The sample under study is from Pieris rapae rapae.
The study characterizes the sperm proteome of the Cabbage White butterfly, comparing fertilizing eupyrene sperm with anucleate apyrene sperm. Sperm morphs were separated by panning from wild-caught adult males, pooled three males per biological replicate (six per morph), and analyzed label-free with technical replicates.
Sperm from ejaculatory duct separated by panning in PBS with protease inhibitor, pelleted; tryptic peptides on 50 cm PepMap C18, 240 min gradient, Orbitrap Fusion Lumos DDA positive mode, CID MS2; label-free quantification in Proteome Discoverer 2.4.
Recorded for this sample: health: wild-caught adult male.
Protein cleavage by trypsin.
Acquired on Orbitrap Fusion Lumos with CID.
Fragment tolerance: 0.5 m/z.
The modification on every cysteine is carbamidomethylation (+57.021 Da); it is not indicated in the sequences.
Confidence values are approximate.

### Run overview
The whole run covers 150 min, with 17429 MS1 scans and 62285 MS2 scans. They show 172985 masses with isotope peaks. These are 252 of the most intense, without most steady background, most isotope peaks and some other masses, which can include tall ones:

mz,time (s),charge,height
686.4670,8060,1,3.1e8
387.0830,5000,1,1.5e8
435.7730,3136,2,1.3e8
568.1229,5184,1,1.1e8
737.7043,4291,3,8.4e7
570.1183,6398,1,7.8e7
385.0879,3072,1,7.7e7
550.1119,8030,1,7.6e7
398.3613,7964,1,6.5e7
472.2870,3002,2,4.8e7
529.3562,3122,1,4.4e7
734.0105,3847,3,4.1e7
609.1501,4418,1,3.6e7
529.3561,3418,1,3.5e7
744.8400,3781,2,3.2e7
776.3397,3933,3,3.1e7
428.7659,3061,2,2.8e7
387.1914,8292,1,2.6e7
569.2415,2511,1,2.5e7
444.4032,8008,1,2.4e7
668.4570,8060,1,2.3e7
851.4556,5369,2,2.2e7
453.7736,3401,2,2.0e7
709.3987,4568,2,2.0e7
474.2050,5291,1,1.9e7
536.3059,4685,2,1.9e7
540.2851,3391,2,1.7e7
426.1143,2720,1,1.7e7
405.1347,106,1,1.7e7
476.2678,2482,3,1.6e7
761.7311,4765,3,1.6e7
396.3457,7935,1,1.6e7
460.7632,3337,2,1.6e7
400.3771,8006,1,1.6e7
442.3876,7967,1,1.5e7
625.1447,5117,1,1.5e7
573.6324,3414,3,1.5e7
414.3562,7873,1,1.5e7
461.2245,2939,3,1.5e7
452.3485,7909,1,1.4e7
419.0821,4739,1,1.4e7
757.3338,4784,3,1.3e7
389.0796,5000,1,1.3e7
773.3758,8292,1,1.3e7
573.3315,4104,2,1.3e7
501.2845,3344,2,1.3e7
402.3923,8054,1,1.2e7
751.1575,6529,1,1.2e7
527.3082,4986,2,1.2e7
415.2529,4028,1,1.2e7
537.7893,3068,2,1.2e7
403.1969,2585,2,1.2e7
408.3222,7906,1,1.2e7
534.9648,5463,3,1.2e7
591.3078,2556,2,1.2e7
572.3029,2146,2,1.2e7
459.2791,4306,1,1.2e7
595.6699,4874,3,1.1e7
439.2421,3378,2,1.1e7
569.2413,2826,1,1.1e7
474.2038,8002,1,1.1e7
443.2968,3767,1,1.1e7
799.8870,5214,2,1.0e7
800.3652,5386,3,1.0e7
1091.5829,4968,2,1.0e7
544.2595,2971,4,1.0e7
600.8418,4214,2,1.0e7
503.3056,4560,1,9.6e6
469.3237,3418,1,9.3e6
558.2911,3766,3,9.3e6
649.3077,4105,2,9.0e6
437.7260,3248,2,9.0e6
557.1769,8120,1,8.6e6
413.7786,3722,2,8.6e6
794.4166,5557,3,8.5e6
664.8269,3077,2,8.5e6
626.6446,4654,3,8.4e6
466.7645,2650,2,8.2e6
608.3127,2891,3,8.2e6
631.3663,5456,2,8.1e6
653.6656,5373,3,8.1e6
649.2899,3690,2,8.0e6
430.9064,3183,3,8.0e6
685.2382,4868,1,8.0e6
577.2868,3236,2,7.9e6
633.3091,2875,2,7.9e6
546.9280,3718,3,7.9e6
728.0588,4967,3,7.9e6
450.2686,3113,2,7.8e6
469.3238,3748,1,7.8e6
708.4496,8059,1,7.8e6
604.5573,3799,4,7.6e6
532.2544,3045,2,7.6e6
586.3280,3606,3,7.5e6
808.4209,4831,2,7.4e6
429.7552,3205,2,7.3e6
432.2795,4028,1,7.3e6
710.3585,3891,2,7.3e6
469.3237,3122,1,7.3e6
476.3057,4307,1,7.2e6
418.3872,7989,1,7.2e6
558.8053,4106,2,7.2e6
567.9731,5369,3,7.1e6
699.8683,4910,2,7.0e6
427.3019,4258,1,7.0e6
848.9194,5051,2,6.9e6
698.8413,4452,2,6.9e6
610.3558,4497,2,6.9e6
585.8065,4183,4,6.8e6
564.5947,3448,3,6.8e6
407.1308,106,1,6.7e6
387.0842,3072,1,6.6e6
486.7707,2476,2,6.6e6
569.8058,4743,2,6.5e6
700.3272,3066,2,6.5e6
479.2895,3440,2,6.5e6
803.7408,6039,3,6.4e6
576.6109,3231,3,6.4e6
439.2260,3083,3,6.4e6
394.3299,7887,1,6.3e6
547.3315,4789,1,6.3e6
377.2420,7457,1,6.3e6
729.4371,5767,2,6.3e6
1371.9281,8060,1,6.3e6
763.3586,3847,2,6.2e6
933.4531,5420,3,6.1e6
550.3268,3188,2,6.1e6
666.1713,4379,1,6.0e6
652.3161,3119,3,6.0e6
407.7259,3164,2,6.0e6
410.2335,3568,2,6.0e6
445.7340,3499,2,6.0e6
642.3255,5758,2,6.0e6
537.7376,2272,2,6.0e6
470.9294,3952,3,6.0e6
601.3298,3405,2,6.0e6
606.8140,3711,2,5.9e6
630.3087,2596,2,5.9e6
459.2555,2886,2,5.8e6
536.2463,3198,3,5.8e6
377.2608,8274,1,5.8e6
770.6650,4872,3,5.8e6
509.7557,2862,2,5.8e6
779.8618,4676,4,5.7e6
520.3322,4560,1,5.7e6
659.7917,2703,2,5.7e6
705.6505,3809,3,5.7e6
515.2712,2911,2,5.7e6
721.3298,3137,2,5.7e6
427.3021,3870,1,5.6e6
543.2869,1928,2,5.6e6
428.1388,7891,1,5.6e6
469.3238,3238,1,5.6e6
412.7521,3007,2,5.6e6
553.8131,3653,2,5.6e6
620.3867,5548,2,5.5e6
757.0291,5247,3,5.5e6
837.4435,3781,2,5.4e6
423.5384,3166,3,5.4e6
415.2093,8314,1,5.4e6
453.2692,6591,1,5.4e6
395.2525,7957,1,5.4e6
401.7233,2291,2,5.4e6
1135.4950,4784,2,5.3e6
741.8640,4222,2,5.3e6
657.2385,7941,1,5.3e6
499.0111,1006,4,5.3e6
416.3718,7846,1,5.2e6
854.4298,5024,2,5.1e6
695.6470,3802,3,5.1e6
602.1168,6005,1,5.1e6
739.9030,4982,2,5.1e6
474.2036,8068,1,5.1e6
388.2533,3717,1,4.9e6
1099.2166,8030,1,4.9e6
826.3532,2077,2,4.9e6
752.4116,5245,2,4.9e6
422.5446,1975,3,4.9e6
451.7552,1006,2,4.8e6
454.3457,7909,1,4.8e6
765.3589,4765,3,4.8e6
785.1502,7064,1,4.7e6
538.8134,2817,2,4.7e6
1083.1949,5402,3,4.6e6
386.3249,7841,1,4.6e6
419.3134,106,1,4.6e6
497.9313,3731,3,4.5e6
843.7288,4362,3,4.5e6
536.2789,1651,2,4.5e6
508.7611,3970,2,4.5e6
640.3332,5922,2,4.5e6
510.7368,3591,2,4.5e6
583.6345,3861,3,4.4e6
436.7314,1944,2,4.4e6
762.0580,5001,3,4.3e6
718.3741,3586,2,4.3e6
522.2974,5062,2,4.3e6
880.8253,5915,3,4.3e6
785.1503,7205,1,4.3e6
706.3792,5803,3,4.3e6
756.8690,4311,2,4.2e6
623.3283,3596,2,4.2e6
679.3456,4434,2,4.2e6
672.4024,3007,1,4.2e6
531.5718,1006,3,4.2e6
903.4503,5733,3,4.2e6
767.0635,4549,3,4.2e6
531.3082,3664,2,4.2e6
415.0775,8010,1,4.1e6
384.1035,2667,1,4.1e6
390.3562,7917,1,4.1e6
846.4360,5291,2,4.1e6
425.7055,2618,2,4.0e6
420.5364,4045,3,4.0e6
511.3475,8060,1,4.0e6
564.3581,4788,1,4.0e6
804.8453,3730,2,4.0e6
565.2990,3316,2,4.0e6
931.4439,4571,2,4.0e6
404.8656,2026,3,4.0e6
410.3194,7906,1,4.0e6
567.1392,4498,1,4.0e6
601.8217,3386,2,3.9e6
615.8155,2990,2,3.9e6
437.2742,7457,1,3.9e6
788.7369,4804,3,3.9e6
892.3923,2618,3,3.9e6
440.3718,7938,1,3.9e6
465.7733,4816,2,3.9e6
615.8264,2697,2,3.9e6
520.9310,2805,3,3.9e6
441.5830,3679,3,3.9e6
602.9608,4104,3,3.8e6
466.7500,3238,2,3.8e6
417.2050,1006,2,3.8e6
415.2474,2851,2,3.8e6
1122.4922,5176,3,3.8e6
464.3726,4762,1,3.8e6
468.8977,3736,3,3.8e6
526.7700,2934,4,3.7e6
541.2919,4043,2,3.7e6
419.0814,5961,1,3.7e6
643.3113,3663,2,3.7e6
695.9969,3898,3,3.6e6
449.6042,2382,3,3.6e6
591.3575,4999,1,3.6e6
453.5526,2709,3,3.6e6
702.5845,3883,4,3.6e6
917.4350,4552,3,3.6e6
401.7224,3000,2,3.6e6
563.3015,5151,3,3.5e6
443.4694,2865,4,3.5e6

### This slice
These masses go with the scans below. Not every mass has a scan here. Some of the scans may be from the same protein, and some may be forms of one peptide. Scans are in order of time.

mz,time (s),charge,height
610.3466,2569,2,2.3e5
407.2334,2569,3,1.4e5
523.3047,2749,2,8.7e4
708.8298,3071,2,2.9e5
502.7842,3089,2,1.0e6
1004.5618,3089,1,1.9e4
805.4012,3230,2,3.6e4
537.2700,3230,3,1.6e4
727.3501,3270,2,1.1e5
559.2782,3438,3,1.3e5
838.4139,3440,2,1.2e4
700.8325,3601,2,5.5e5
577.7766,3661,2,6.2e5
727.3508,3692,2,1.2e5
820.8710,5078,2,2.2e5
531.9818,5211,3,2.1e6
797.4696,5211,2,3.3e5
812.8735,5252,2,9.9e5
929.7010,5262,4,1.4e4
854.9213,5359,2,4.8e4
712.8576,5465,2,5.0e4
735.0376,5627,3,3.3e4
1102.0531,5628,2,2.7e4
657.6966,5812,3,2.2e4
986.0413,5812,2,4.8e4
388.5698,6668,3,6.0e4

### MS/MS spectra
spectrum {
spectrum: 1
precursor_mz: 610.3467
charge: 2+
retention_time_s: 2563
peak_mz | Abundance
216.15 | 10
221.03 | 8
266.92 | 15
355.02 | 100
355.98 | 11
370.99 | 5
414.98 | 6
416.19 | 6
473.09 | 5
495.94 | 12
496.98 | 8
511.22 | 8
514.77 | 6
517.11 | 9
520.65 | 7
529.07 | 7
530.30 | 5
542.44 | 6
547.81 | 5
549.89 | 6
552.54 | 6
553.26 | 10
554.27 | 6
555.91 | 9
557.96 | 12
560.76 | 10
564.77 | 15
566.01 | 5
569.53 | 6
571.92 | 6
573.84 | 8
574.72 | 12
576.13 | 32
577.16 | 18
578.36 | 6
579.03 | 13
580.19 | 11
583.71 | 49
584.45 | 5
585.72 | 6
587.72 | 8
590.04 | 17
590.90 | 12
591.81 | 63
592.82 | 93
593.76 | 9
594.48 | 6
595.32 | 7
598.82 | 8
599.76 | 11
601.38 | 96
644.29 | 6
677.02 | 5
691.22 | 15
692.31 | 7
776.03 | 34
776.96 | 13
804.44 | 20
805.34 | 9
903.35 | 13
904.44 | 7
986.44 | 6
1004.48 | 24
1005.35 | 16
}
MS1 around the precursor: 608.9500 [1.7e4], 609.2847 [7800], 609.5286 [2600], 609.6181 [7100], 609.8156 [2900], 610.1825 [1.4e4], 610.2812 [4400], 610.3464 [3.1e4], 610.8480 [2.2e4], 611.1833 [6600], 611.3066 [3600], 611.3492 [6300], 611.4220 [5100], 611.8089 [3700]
Best match: SKTVLDGSVSVK 0.90
Source protein: Uncharacterized protein (PMACD_LOCUS5459, A0A821QV38, Pieris macdunnoughi)
Explained peaks:
- y6, 576.13
- y7, 691.22
- y8, 804.44
- y9, 903.35
- y10, 1004.48
- b2, 216.15
- b4, 416.19
- b6, 644.29
- y10-H2O, 986.44
- b5-H2O, 511.22
- parent-H2O++, 601.38
- y7 isotope, 692.31
- y8 isotope, 805.34
- y9 isotope, 904.44
- y10 isotope, 1005.35

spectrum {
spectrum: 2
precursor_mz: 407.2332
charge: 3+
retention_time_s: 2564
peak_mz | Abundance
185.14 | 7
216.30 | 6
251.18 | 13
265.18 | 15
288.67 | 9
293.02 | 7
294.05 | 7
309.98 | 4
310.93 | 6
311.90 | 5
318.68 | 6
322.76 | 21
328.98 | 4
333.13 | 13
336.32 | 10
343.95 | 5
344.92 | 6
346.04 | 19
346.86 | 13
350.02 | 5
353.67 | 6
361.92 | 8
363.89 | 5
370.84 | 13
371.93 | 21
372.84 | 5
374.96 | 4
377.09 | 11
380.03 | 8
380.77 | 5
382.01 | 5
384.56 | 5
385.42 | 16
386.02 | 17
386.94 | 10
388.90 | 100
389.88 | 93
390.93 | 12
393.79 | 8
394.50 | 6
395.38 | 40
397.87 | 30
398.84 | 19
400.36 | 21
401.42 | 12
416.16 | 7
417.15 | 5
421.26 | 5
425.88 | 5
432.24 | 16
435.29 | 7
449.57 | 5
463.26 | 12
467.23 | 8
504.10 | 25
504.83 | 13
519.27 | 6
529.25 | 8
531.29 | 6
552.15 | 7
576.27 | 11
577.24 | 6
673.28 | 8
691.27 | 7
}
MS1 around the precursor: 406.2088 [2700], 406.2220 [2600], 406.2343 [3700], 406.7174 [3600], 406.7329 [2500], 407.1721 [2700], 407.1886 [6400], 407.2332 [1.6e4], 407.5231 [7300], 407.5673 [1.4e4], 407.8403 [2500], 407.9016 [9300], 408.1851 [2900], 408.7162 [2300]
Same neutral mass as scan 1, at another charge and at about the same time. Recurring here: scan 1's b4, y6 and y7.
Best match: SKTVLDGSVSVK 0.99
Source protein: Uncharacterized protein (PMACD_LOCUS5459, A0A821QV38, Pieris macdunnoughi)
Explained peaks:
- y3, 333.13
- y4, 432.24
- y5, 519.27
- y6, 576.27
- y6++, 288.67
- y7, 691.27
- y7++, 346.04
- b4, 416.16
- b5, 529.25
- b5++, 265.18
- b6++, 322.76

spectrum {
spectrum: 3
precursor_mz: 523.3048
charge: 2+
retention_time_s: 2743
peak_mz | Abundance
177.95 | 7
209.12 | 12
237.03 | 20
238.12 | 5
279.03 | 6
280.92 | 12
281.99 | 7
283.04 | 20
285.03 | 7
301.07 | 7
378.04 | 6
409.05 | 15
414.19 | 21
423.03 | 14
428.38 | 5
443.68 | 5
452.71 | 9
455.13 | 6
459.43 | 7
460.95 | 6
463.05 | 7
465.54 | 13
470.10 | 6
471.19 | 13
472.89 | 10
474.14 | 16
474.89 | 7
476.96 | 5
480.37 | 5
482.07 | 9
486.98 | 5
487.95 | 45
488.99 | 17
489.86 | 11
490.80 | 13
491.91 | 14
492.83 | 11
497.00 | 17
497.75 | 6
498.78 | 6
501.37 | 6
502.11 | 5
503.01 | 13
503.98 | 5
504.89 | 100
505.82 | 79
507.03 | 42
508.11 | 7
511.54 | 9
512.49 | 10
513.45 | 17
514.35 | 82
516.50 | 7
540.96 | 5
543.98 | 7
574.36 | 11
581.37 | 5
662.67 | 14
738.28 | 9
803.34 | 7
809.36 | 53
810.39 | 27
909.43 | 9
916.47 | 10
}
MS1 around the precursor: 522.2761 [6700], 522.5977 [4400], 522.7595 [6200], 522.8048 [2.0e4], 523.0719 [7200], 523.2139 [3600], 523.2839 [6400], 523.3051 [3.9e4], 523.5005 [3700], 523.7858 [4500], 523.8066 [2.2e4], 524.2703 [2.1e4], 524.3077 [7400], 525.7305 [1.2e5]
Best match: HVALITTYK 0.95
Source protein: Uncharacterized protein (PMACD_LOCUS5459, A0A821QV38, Pieris macdunnoughi)
Explained peaks:
- y4, 512.49
- y6, 738.28
- y7, 809.36
- b2, 237.03
- a2, 209.12
- parent-H2O++, 514.35
- y7 isotope, 810.39

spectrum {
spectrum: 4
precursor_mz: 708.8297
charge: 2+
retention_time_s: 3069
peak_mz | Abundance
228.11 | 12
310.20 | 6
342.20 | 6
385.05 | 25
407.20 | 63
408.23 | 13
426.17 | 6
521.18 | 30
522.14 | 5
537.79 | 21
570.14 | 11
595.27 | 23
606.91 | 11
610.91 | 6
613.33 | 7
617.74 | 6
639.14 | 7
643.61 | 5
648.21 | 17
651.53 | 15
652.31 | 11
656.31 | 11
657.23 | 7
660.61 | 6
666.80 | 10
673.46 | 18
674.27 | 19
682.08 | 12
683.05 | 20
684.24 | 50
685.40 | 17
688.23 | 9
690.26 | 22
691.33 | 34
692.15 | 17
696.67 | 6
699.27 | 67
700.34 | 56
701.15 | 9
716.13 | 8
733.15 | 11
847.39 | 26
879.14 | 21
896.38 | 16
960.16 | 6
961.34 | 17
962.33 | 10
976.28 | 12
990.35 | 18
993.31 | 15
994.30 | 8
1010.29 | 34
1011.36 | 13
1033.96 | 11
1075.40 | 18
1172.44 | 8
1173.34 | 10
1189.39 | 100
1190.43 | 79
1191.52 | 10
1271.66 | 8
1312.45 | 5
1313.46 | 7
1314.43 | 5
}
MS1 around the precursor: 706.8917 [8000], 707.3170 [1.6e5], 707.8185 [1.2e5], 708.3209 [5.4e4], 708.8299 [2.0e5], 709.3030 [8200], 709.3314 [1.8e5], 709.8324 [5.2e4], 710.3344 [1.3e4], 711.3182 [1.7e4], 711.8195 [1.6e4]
Best match: NINNNYYNPYK 0.99
Source protein: a variant or close relative of Uncharacterized protein (PMACD_LOCUS5459, A0A821QV38, Pieris macdunnoughi)
Explained peaks:
- y2, 310.20
- y3, 407.20
- y4, 521.18
- y5, 684.24
- y6, 847.39
- y7, 961.34
- y8, 1075.40
- y9, 1189.39
- y9++, 595.27
- b2, 228.11
- b3, 342.20
- b5, 570.14
- b6, 733.15
- b7, 896.38
- b8, 1010.29
- y9-NH3, 1172.44
- b6-NH3, 716.13
- b8-NH3, 993.31
- y3 isotope, 408.23
- y4 isotope, 522.14
- y5 isotope, 685.40
- y7 isotope, 962.33
- b8-NH3 isotope, 994.30
- b8 isotope, 1011.36
- y9 isotope, 1190.43

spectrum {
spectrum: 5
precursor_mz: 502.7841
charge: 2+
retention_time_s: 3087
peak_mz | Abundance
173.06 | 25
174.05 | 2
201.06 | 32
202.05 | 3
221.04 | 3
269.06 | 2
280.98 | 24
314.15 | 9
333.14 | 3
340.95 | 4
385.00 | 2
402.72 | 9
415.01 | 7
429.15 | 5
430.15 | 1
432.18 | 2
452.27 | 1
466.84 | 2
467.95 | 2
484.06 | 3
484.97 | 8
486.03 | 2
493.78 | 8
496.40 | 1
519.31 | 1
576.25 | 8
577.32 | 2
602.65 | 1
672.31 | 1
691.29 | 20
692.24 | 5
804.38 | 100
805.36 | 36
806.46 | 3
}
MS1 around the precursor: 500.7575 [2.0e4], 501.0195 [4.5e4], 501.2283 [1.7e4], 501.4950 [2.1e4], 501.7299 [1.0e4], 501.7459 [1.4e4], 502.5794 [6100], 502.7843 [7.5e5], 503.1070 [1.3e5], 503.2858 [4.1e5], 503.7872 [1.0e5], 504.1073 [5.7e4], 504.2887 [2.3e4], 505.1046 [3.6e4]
Against scan 2, the neutral mass is about 215.12 Da lighter. Recurring here: that scan's y3, y4, y6 and y7. Moved by the same mass: that scan's b4 to 201.06 (b2 here), b5 to 314.15 (b3 here).
Best match: TVLDGSVSVK 0.99
Source protein: Uncharacterized protein (PMACD_LOCUS5459, A0A821QV38, Pieris macdunnoughi)
Explained peaks:
- y3, 333.14
- y4, 432.18
- y6, 576.25
- y7, 691.29
- y8, 804.38
- y8++, 402.72
- b2, 201.06
- b3, 314.15
- b4, 429.15
- b7, 672.31
- a2, 173.06
- parent-H2O++, 493.78
- b4 isotope, 430.15
- y6 isotope, 577.32
- y7 isotope, 692.24
- y8 isotope, 805.36

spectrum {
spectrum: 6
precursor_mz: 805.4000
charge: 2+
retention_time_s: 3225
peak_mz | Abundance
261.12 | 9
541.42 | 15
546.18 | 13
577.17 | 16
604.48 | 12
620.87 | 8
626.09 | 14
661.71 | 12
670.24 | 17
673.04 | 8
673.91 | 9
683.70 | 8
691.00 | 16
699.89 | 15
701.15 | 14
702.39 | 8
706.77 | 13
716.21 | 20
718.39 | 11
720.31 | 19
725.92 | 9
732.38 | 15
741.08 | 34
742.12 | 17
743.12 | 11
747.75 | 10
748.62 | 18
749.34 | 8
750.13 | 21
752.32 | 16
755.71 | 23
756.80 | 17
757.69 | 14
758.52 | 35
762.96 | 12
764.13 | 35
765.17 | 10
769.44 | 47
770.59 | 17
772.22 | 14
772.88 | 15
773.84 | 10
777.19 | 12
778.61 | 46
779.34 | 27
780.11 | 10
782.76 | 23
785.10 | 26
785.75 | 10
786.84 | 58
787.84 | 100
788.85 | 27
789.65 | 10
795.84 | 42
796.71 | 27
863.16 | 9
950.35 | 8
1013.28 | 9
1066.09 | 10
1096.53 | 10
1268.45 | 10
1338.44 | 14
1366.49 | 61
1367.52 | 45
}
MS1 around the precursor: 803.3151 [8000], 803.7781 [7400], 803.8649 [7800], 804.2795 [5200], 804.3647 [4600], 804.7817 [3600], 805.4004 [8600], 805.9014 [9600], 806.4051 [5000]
Best match: RIFEDYQNSNVPK 0.95
Source protein: Uncharacterized protein (PMACD_LOCUS5459, A0A821QV38, Pieris macdunnoughi)
Explained peaks:
- b4, 546.18
- b11, 1366.49
- b11 isotope, 1367.52

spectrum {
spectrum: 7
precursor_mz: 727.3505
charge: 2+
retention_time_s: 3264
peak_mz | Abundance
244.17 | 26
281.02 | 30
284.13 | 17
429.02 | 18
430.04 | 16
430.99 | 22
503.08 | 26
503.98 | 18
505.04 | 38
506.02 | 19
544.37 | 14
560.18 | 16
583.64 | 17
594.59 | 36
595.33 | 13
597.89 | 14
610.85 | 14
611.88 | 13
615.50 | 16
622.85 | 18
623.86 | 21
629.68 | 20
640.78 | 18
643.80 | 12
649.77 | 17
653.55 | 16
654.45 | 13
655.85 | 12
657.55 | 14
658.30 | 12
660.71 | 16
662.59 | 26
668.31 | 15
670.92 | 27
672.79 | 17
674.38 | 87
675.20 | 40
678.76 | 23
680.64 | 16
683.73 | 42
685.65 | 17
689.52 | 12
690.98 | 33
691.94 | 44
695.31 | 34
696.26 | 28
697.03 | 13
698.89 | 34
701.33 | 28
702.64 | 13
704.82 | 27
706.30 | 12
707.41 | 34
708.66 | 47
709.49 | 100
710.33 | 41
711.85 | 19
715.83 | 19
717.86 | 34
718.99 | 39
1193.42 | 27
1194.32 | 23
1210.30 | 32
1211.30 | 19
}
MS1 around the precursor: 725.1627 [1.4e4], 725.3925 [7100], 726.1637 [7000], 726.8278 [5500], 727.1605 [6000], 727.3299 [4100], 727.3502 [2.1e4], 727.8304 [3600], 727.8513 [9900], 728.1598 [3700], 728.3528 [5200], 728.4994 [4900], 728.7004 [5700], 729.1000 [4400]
Best match: IFEDYQNSNVPK 0.90
Source protein: Uncharacterized protein (PMACD_LOCUS5459, A0A821QV38, Pieris macdunnoughi)
Explained peaks:
- y2, 244.17
- y5, 544.37
- y10, 1193.42
- y11++, 670.92
- b4, 505.04
- b5, 668.31
- b10, 1210.30
- parent-H2O++, 717.86
- y10 isotope, 1194.32
- b10 isotope, 1211.30

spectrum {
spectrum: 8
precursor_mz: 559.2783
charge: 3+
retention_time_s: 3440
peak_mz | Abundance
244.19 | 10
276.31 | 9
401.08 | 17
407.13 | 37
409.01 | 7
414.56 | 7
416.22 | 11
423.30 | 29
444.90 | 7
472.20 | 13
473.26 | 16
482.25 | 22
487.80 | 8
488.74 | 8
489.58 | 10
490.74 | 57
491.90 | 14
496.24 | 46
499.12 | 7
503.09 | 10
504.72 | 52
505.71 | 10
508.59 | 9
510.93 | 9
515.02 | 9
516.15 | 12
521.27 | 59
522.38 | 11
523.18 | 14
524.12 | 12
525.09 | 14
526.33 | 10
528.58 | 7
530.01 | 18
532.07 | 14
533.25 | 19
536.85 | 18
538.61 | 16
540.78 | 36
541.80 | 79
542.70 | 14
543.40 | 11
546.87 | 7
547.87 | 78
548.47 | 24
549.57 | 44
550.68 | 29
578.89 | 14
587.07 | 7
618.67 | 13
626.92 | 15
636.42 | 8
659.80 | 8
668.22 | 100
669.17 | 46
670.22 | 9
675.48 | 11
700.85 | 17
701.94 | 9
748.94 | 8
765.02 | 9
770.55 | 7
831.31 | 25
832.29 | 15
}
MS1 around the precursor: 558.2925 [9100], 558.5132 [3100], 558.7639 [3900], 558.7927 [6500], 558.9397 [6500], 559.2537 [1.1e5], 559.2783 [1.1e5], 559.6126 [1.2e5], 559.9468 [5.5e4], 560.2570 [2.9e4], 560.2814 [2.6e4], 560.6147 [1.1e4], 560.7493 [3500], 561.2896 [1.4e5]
Best match: FKNINNNFYNPYK 0.90; else FKNINNNYFNPYK 0.05
The peaks leave doubt about the order of one residue pair.
Source protein: Uncharacterized protein (PMACD_LOCUS5459, A0A821QV38, Pieris macdunnoughi)
Explained peaks for the first candidate:
- y3, 407.13
- y4, 521.27
- y6, 831.31
- y6++, 416.22
- y7++, 473.26
- y9++, 587.07
- y11++, 700.85
- y12++, 765.02
- b7++, 423.30
- b8-H2O++, 487.80
- b4 or y4-H2O, 503.09
- y4 isotope, 522.38
- y6 isotope, 832.29

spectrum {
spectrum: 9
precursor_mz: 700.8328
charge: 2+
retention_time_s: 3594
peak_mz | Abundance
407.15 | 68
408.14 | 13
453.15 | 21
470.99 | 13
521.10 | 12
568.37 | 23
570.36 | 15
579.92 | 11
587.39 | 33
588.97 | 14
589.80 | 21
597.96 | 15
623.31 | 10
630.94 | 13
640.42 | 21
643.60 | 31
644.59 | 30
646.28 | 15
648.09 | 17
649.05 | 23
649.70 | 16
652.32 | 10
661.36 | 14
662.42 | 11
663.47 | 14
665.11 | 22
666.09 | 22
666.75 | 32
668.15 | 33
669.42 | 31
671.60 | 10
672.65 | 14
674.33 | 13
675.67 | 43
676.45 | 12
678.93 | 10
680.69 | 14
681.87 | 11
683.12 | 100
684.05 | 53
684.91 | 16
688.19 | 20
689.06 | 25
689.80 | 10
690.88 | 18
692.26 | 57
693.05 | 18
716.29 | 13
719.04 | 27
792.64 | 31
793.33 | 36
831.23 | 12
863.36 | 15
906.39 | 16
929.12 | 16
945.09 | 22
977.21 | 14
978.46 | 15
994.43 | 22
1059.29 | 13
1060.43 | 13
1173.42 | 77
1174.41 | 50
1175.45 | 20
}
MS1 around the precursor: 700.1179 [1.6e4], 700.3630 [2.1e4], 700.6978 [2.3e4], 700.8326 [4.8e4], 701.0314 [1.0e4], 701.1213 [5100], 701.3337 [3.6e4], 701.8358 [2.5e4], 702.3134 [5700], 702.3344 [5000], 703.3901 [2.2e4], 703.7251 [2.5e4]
Relative to scan 8, the neutral mass is about 275.16 Da lighter. Recurring here: that scan's y3, y4, y6 and y9++.
Best match: NINNNFYNPYK 0.99
Source protein: Uncharacterized protein (PMACD_LOCUS5459, A0A821QV38, Pieris macdunnoughi)
Explained peaks:
- y3, 407.15
- y4, 521.10
- y6, 831.23
- y8, 1059.29
- y9, 1173.42
- y9++, 587.39
- y10++, 643.60
- b5, 570.36
- b8, 994.43
- b7-NH3, 863.36
- y3 isotope, 408.14
- y9 isotope, 1174.41

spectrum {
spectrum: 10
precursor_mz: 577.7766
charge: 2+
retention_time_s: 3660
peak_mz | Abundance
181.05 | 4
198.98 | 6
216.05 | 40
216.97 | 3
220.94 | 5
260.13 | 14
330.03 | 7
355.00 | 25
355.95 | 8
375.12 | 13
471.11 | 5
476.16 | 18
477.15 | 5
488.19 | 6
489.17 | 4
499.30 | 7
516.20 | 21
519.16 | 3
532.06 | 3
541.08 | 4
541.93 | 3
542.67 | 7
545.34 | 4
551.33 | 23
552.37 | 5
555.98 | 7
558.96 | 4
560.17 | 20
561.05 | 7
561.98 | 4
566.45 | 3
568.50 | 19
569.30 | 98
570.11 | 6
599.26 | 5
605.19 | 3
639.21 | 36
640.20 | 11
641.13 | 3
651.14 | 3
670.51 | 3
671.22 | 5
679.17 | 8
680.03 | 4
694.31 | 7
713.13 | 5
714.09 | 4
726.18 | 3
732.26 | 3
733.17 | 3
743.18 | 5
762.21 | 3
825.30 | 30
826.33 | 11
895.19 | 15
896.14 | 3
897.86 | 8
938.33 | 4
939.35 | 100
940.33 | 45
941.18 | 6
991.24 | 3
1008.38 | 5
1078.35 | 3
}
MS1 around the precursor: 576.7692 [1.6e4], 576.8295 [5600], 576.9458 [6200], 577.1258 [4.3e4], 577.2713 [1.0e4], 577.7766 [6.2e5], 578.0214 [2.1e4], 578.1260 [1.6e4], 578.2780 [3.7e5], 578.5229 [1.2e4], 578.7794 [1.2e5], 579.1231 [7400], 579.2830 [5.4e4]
Best match: SQNWYTDLK 0.99
Source protein: Uncharacterized protein (PMACD_LOCUS5459, A0A821QV38, Pieris macdunnoughi)
Explained peaks:
- y2, 260.13
- y3, 375.12
- y4, 476.16
- y5, 639.21
- y6, 825.30
- y7, 939.35
- b2, 216.05
- b3, 330.03
- b4, 516.20
- b5, 679.17
- b7, 895.19
- b8, 1008.38
- b2-NH3, 198.98
- b6-H2O, 762.21
- b8-NH3, 991.24
- a5, 651.14
- parent-H2O++, 568.50
- y4 isotope, 477.15
- y5 isotope, 640.20
- b5 isotope, 680.03
- y6 isotope, 826.33
- b7 isotope, 896.14
- y7 isotope, 940.33

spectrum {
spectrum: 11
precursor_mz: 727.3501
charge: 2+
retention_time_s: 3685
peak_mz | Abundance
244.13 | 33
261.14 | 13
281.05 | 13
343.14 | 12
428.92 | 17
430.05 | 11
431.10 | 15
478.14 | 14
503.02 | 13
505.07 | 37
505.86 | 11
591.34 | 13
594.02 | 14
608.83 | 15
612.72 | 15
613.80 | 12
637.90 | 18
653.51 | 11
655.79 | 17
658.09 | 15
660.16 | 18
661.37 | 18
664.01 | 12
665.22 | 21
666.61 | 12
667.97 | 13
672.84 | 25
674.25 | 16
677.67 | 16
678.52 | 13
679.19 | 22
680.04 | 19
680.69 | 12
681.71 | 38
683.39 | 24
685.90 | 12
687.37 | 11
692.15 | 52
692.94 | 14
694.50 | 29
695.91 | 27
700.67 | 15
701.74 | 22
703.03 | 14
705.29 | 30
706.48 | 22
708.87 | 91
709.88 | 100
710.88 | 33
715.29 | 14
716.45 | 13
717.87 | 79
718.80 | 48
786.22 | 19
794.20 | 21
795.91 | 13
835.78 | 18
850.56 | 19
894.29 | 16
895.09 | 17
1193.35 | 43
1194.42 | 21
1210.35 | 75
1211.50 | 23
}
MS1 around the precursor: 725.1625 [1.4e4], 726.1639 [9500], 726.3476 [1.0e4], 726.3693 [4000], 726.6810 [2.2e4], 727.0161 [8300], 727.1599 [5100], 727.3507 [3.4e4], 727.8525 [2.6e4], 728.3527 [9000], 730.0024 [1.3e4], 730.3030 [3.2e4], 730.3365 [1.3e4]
The same precursor as scan 7, but 7 min later. The peaks in common include scan 7's b4, b5, b10, y2 and y10.
Best match: IFEDYQNSNVPK 0.95
Source protein: Uncharacterized protein (PMACD_LOCUS5459, A0A821QV38, Pieris macdunnoughi)
Explained peaks:
- y2, 244.13
- y3, 343.14
- y6, 658.09
- y7, 786.22
- y10, 1193.35
- b2, 261.14
- b4, 505.07
- b5, 667.97
- b10, 1210.35
- parent-H2O++, 717.87
- y10 isotope, 1194.42
- b10 isotope, 1211.50

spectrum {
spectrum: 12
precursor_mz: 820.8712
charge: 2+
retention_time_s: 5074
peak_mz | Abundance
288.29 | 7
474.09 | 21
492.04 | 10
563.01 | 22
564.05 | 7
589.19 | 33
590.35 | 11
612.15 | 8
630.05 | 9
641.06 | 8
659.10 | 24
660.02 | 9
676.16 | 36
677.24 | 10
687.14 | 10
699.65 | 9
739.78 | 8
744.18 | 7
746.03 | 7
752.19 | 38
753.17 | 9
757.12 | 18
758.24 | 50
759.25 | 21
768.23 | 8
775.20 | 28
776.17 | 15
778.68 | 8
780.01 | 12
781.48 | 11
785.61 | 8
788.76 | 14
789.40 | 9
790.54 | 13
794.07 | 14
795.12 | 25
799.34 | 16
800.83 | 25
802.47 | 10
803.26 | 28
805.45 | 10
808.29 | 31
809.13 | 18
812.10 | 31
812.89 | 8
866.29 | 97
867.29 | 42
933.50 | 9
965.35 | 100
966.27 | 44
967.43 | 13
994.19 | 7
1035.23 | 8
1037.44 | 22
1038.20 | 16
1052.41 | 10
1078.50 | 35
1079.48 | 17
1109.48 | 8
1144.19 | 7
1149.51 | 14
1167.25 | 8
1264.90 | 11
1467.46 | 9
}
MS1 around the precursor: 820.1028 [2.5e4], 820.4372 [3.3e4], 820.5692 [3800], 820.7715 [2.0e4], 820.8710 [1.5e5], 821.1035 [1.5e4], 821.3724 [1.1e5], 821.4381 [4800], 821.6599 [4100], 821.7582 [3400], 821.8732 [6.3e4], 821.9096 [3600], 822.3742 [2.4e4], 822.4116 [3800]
Best match: M[Oxidation]N[Deamidated]NDALVNYDWLR 0.65; else M[Oxidation]NN[Deamidated]DALVNYDWLR 0.30
The peaks do not settle the modification site.
Source protein: Uncharacterized protein (PMACD_LOCUS5459, A0A821QV38, Pieris macdunnoughi)
Explained peaks for the first candidate:
- y4, 589.19
- y5, 752.19
- y6, 866.29
- y7, 965.35
- y8, 1078.50
- y9, 1149.51
- b4, 492.04
- b5, 563.01
- b6, 676.16
- b7, 775.20
- b9, 1052.41
- b10, 1167.25
- b6-NH3, 659.10
- b7-H2O, 757.12
- b9-NH3, 1035.23
- y3 or b4-H2O, 474.09
- parent-H2O++, 812.10
- b5 isotope, 564.05
- y4 isotope, 590.35
- b6-NH3 isotope, 660.02
- b6 isotope, 677.24
- y5 isotope, 753.17
- b7 isotope, 776.17
- y6 isotope, 867.29
- y7 isotope, 966.27
- y8 isotope, 1079.48

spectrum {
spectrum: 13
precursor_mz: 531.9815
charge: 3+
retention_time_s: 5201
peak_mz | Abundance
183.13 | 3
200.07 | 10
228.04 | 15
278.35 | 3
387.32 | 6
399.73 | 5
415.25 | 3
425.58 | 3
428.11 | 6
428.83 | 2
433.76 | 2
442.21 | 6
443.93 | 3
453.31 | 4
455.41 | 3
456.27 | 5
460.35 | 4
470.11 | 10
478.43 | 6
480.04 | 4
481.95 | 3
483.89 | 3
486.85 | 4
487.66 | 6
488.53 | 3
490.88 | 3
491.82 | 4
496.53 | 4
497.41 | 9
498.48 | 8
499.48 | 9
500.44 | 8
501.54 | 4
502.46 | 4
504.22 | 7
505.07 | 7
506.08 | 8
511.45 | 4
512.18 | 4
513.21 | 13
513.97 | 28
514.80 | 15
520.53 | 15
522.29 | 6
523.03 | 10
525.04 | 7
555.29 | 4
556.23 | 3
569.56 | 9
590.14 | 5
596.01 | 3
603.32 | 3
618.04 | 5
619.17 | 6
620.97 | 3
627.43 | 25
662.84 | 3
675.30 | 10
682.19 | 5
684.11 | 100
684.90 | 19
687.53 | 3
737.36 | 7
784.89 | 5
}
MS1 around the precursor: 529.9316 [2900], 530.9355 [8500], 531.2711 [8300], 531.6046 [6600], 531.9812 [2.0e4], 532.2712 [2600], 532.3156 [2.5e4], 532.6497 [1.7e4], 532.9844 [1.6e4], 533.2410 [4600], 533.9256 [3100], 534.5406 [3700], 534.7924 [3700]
Best match: NILDIIKDNPALVR 0.99
Source protein: Uncharacterized protein (PMACD_LOCUS5459, A0A821QV38, Pieris macdunnoughi)
Explained peaks:
- y3, 387.32
- y9++, 513.21
- y11++, 627.43
- y12++, 684.11
- b2, 228.04
- b4, 456.27
- b9++, 520.53
- a2, 200.07

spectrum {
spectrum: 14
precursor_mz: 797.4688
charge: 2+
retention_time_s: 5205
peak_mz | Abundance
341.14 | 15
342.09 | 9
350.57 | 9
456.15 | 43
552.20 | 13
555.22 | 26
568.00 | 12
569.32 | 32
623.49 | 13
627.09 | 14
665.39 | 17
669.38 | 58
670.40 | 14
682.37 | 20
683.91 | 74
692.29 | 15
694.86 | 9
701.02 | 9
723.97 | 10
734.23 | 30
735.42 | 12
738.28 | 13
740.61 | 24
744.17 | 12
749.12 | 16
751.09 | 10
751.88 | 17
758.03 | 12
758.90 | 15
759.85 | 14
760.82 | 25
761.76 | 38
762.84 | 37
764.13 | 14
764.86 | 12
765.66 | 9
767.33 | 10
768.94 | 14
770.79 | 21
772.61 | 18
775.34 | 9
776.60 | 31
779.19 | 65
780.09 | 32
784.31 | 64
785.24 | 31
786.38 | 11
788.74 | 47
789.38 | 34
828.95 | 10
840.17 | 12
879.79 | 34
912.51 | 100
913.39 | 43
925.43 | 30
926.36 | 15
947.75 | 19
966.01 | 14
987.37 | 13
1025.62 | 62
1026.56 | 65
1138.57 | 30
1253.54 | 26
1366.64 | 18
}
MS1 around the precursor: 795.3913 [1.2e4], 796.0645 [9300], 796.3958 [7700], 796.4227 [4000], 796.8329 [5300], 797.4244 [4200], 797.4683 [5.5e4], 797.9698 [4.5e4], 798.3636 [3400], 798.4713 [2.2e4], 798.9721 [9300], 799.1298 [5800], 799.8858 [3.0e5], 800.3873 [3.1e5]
Best match: NILDIIKDNPALVR 0.99
Source protein: Uncharacterized protein (PMACD_LOCUS5459, A0A821QV38, Pieris macdunnoughi)
Explained peaks:
- y5, 555.22
- y6, 669.38
- y7, 784.31
- y8, 912.51
- y9, 1025.62
- y10, 1138.57
- y11, 1253.54
- y12, 1366.64
- y12++, 683.91
- y13++, 740.61
- b3, 341.14
- b4, 456.15
- b5, 569.32
- b6, 682.37
- b8, 925.43
- y7-NH3, 767.33
- b5-NH3, 552.20
- b6-NH3, 665.39
- parent-H2O++, 788.74
- parent-NH3++, 789.38
- y6 isotope, 670.40
- y7 isotope, 785.24
- y8 isotope, 913.39
- b8 isotope, 926.36

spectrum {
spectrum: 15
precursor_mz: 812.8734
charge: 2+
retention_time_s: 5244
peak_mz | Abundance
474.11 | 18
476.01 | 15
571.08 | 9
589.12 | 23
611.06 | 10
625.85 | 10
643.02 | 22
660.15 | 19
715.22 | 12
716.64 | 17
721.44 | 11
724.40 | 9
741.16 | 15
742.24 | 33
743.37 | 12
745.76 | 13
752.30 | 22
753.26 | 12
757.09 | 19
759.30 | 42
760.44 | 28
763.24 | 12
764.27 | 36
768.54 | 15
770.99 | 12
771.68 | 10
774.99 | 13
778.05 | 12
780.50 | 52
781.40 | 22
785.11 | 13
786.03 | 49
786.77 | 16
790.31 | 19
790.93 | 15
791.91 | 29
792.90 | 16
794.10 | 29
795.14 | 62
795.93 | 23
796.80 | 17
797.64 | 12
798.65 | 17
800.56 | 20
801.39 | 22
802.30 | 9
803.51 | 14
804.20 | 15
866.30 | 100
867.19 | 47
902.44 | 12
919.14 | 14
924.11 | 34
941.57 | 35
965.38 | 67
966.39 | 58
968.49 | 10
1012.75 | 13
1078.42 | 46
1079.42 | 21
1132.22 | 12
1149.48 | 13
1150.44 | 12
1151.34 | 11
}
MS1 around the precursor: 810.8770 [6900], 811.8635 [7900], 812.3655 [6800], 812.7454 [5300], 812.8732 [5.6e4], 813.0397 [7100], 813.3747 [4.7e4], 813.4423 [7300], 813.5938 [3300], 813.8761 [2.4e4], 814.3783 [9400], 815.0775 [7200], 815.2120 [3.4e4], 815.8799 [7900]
Best match: MN[Deamidated]NDALVNYDWLR 0.65; else MNN[Deamidated]DALVNYDWLR 0.30
The peaks do not settle the modification site.
Source protein: Uncharacterized protein (PMACD_LOCUS5459, A0A821QV38, Pieris macdunnoughi)
Explained peaks for the first candidate:
- y3, 474.11
- y4, 589.12
- y5, 752.30
- y6, 866.30
- y7, 965.38
- y8, 1078.42
- y9, 1149.48
- b4, 476.01
- b6, 660.15
- b7, 759.30
- b7-NH3, 742.24
- b7-NH3 isotope, 743.37
- y5 isotope, 753.26
- y6 isotope, 867.19
- y8 isotope, 1079.42
- y9 isotope, 1150.44

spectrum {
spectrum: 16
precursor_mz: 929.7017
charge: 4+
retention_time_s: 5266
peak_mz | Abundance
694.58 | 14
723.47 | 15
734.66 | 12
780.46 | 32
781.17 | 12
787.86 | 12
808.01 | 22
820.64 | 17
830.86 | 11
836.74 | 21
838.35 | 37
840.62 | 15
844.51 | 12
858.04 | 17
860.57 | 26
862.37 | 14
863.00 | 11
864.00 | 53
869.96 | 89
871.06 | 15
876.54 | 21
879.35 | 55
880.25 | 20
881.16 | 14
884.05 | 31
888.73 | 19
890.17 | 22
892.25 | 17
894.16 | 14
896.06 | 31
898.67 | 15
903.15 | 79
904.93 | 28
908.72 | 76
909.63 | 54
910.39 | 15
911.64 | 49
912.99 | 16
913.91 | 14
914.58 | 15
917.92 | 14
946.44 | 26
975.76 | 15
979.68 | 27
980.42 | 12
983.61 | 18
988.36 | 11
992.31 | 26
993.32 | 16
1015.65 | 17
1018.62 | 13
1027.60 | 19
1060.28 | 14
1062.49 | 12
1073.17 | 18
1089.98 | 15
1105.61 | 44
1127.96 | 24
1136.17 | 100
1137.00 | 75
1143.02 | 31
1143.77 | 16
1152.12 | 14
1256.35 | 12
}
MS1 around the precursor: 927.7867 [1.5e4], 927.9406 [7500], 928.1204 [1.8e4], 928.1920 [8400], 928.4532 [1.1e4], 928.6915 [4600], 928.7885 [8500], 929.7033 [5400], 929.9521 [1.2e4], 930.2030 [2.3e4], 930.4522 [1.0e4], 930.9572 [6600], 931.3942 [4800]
Best match: EVGCTHVLATTATGSLHEDYQPGSLVIVDDFIDR 0.90
Source protein: S-methyl-5'-thioadenosine phosphorylase (A0A220K8J9, Pieris rapae)
Explained peaks:
- y6, 780.46
- y7, 879.35
- y8, 992.31
- b21++, 1136.17
- b26+++, 908.72
- b32+++, 1143.02
- y7 isotope, 880.25
- y8 isotope, 993.32

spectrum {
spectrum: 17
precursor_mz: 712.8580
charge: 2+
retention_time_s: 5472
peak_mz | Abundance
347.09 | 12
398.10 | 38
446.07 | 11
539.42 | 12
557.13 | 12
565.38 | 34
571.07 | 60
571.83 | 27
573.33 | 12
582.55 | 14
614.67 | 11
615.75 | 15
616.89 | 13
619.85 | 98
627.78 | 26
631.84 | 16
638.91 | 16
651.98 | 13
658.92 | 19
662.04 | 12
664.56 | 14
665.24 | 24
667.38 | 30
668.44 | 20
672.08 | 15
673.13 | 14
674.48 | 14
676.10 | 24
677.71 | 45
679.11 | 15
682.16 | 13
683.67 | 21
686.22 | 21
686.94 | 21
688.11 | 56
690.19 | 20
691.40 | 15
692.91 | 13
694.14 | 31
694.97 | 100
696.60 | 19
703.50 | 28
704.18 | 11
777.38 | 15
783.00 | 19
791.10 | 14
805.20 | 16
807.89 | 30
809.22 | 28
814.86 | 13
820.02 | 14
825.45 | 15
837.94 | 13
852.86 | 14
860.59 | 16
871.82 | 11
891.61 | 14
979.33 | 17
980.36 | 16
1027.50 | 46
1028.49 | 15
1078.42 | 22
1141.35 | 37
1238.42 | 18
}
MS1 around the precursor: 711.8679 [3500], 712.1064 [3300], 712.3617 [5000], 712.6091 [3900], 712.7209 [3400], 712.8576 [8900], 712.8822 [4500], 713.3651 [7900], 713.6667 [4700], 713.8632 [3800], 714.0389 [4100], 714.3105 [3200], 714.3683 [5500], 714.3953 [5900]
Best match: SVCVSDVLEAFAK 0.90
Source protein: S-methyl-5'-thioadenosine phosphorylase (A0A220K8J9, Pieris rapae)
Explained peaks:
- y5, 565.38
- y7, 777.38
- y9, 979.33
- y10, 1078.42
- y11, 1238.42
- y11++, 619.85
- b3, 347.09
- b4, 446.07
- b8, 860.59
- parent-H2O++, 704.18

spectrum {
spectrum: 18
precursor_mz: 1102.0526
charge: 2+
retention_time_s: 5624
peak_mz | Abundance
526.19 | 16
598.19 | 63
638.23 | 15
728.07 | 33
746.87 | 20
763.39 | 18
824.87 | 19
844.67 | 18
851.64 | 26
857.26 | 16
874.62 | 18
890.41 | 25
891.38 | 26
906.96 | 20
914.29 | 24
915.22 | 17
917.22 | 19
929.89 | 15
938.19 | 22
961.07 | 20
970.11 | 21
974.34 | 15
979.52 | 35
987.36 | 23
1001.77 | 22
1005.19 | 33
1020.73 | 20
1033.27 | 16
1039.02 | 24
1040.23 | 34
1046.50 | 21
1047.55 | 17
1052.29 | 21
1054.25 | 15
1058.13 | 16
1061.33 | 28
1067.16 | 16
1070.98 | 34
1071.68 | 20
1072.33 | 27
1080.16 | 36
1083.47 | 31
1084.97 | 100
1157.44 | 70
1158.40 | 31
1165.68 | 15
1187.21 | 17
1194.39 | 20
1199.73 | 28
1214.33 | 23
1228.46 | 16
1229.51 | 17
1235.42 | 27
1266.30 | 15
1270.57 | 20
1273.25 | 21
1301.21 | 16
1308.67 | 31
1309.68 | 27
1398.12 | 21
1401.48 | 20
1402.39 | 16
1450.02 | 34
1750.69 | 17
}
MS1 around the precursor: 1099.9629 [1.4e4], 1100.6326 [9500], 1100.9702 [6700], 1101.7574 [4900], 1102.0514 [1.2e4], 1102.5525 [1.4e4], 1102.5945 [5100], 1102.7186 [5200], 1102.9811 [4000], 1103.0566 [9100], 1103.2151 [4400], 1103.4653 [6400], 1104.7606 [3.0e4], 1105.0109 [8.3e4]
Best match: IGIIGGSGFDEPGLFENPVER 0.90
Source protein: S-methyl-5'-thioadenosine phosphorylase (A0A220K8J9, Pieris rapae)
Explained peaks:
- y7, 890.41
- y10, 1157.44
- y12, 1401.48
- b7, 598.19
- b10, 917.22
- b11, 1046.50
- b11 isotope, 1047.55
- y10 isotope, 1158.40
- y12 isotope, 1402.39

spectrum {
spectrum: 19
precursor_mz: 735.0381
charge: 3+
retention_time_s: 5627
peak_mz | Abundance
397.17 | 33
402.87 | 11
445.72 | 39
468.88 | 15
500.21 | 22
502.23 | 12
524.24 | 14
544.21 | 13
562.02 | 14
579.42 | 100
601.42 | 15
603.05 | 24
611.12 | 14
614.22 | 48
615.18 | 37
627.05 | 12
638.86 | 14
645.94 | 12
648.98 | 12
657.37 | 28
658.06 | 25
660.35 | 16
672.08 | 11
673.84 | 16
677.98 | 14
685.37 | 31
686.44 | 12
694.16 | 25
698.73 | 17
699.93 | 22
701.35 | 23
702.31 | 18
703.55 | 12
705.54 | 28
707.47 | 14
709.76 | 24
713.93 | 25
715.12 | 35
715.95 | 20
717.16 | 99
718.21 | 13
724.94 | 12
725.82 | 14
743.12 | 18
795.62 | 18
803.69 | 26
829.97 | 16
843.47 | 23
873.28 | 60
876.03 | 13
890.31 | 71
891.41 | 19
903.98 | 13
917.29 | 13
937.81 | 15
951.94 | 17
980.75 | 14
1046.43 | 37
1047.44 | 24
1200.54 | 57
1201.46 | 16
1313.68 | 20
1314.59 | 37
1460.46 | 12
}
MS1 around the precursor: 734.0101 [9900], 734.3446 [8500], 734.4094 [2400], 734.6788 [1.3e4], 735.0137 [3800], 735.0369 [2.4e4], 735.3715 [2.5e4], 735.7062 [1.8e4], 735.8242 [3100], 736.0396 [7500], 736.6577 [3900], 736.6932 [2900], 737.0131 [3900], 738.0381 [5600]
The same neutral mass as scan 18, at another charge and at about the same time. Recurring here: that scan's b10, b11 and y7.
Best match: IGIIGGSGFDEPGLFENPVER 0.99
Source protein: S-methyl-5'-thioadenosine phosphorylase (A0A220K8J9, Pieris rapae)
Explained peaks:
- y4, 500.21
- y5, 614.22
- y7, 890.31
- y7++, 445.72
- y8++, 502.23
- y10++, 579.42
- y12++, 701.35
- y17++, 903.98
- b4, 397.17
- b10, 917.29
- b11, 1046.43
- b13, 1200.54
- b14, 1313.68
- b14++, 657.37
- b16++, 795.62
- y7-NH3, 873.28
- b17-H2O++, 843.47
- y7 isotope, 891.41
- b11 isotope, 1047.44
- b13 isotope, 1201.46

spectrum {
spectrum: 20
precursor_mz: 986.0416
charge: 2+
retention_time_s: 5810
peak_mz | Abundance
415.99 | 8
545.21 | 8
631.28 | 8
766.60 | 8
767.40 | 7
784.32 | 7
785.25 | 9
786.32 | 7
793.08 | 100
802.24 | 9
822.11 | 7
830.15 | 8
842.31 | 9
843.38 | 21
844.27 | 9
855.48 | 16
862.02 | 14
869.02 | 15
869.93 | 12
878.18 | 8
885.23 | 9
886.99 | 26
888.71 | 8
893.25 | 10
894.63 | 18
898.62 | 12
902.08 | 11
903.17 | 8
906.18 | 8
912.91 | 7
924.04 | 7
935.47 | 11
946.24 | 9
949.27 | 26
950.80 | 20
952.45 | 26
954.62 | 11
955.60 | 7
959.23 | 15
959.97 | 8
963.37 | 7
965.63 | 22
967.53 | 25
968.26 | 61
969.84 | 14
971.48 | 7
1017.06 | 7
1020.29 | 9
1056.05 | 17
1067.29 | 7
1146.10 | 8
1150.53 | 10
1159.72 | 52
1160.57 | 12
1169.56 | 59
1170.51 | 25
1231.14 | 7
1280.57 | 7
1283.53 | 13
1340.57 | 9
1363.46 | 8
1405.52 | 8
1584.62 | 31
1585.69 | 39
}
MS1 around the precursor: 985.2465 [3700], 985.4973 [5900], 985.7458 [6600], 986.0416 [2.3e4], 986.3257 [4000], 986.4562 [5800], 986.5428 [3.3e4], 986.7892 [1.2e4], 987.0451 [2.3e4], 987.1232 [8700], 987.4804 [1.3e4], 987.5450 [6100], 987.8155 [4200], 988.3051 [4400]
Best match: VVSTPFGNPSDVLLEGVIK 0.90
Source protein: S-methyl-5'-thioadenosine phosphorylase (A0A220K8J9, Pieris rapae)
Explained peaks:
- y4, 415.99
- y5, 545.21
- y11, 1169.56
- y12, 1283.53
- y13, 1340.57
- y15, 1584.62
- y15++, 793.08
- y16++, 843.38
- y17++, 886.99
- b6, 631.28
- b8, 802.24
- y9-H2O, 967.53
- b8-H2O, 784.32
- b8-NH3, 785.25
- b10-H2O, 968.26
- y11 isotope, 1170.51

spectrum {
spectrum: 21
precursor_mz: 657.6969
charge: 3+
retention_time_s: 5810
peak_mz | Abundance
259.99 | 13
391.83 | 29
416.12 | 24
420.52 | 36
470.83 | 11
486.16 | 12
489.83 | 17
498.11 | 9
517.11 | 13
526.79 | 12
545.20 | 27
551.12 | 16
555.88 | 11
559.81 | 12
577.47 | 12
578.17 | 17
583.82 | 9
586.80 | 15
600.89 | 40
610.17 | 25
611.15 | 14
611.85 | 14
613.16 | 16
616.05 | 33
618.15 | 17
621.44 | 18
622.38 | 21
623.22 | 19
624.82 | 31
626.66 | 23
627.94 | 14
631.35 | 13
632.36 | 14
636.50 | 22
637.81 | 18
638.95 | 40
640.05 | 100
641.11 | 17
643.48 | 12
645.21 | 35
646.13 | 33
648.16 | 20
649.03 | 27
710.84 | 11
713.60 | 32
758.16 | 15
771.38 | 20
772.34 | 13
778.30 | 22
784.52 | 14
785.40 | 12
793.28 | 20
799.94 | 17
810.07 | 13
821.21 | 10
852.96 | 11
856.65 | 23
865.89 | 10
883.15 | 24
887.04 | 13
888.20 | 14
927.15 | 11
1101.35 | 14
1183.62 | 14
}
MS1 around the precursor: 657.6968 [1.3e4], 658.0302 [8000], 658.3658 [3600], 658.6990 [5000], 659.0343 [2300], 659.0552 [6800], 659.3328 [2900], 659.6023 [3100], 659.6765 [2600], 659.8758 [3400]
Same neutral mass as scan 20, at another charge and at about the same time. Shared peaks include scan 20's b6, y4, y5 and y17++.
Best match: VVSTPFGNPSDVLLEGVIK 0.90
Source protein: S-methyl-5'-thioadenosine phosphorylase (A0A220K8J9, Pieris rapae)
Explained peaks:
- y2, 259.99
- y4, 416.12
- y5, 545.20
- y7, 771.38
- y17++, 887.04
- b6, 631.35
- b11, 1101.35
- b11++, 551.12
- b12++, 600.89
- b14++, 713.60
- b15++, 778.30
- b17++, 856.65
- b6-H2O, 613.16

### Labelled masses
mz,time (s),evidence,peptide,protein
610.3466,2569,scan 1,SKTVLDGSVSVK,Uncharacterized protein (A0A821QV38)
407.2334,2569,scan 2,SKTVLDGSVSVK,Uncharacterized protein (A0A821QV38)
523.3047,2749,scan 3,HVALITTYK,Uncharacterized protein (A0A821QV38)
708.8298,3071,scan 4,NINNNYYNPYK,a variant or close relative of Uncharacterized protein (A0A821QV38)
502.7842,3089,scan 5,TVLDGSVSVK,Uncharacterized protein (A0A821QV38)
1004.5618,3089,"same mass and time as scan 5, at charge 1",TVLDGSVSVK,Uncharacterized protein (A0A821QV38)
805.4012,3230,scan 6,RIFEDYQNSNVPK,Uncharacterized protein (A0A821QV38)
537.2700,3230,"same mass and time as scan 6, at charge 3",RIFEDYQNSNVPK,Uncharacterized protein (A0A821QV38)
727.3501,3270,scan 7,IFEDYQNSNVPK,Uncharacterized protein (A0A821QV38)
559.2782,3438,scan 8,FKNINNNFYNPYK,Uncharacterized protein (A0A821QV38)
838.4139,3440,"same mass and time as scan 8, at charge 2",FKNINNNFYNPYK,Uncharacterized protein (A0A821QV38)
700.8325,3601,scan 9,NINNNFYNPYK,Uncharacterized protein (A0A821QV38)
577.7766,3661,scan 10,SQNWYTDLK,Uncharacterized protein (A0A821QV38)
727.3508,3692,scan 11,IFEDYQNSNVPK,Uncharacterized protein (A0A821QV38)
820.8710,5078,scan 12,M[Oxidation]N[Deamidated]NDALVNYDWLR (site uncertain),Uncharacterized protein (A0A821QV38)
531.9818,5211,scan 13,NILDIIKDNPALVR,Uncharacterized protein (A0A821QV38)
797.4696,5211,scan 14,NILDIIKDNPALVR,Uncharacterized protein (A0A821QV38)
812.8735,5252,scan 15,MN[Deamidated]NDALVNYDWLR (site uncertain),Uncharacterized protein (A0A821QV38)
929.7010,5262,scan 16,EVGCTHVLATTATGSLHEDYQPGSLVIVDDFIDR,S-methyl-5'-thioadenosine phosphorylase (A0A220K8J9)
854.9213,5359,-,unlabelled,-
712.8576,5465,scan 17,SVCVSDVLEAFAK,S-methyl-5'-thioadenosine phosphorylase (A0A220K8J9)
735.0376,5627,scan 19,IGIIGGSGFDEPGLFENPVER,S-methyl-5'-thioadenosine phosphorylase (A0A220K8J9)
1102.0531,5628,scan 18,IGIIGGSGFDEPGLFENPVER,S-methyl-5'-thioadenosine phosphorylase (A0A220K8J9)
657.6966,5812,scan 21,VVSTPFGNPSDVLLEGVIK,S-methyl-5'-thioadenosine phosphorylase (A0A220K8J9)
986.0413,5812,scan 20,VVSTPFGNPSDVLLEGVIK,S-methyl-5'-thioadenosine phosphorylase (A0A220K8J9)
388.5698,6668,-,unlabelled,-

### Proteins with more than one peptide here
- Scans 1, 2, 3, 4, 5, 6, 7, 8, 9, 10, 11, 12, 13, 14 and 15: 11 peptides of Uncharacterized protein (PMACD_LOCUS5459, A0A821QV38, Pieris macdunnoughi) or of its close relatives.
- Scans 16, 17, 18, 19, 20 and 21: 4 peptides of S-methyl-5'-thioadenosine phosphorylase (A0A220K8J9, Pieris rapae). These scans cover residues 9-48, 80-113 and 227-239 of its 279 residues.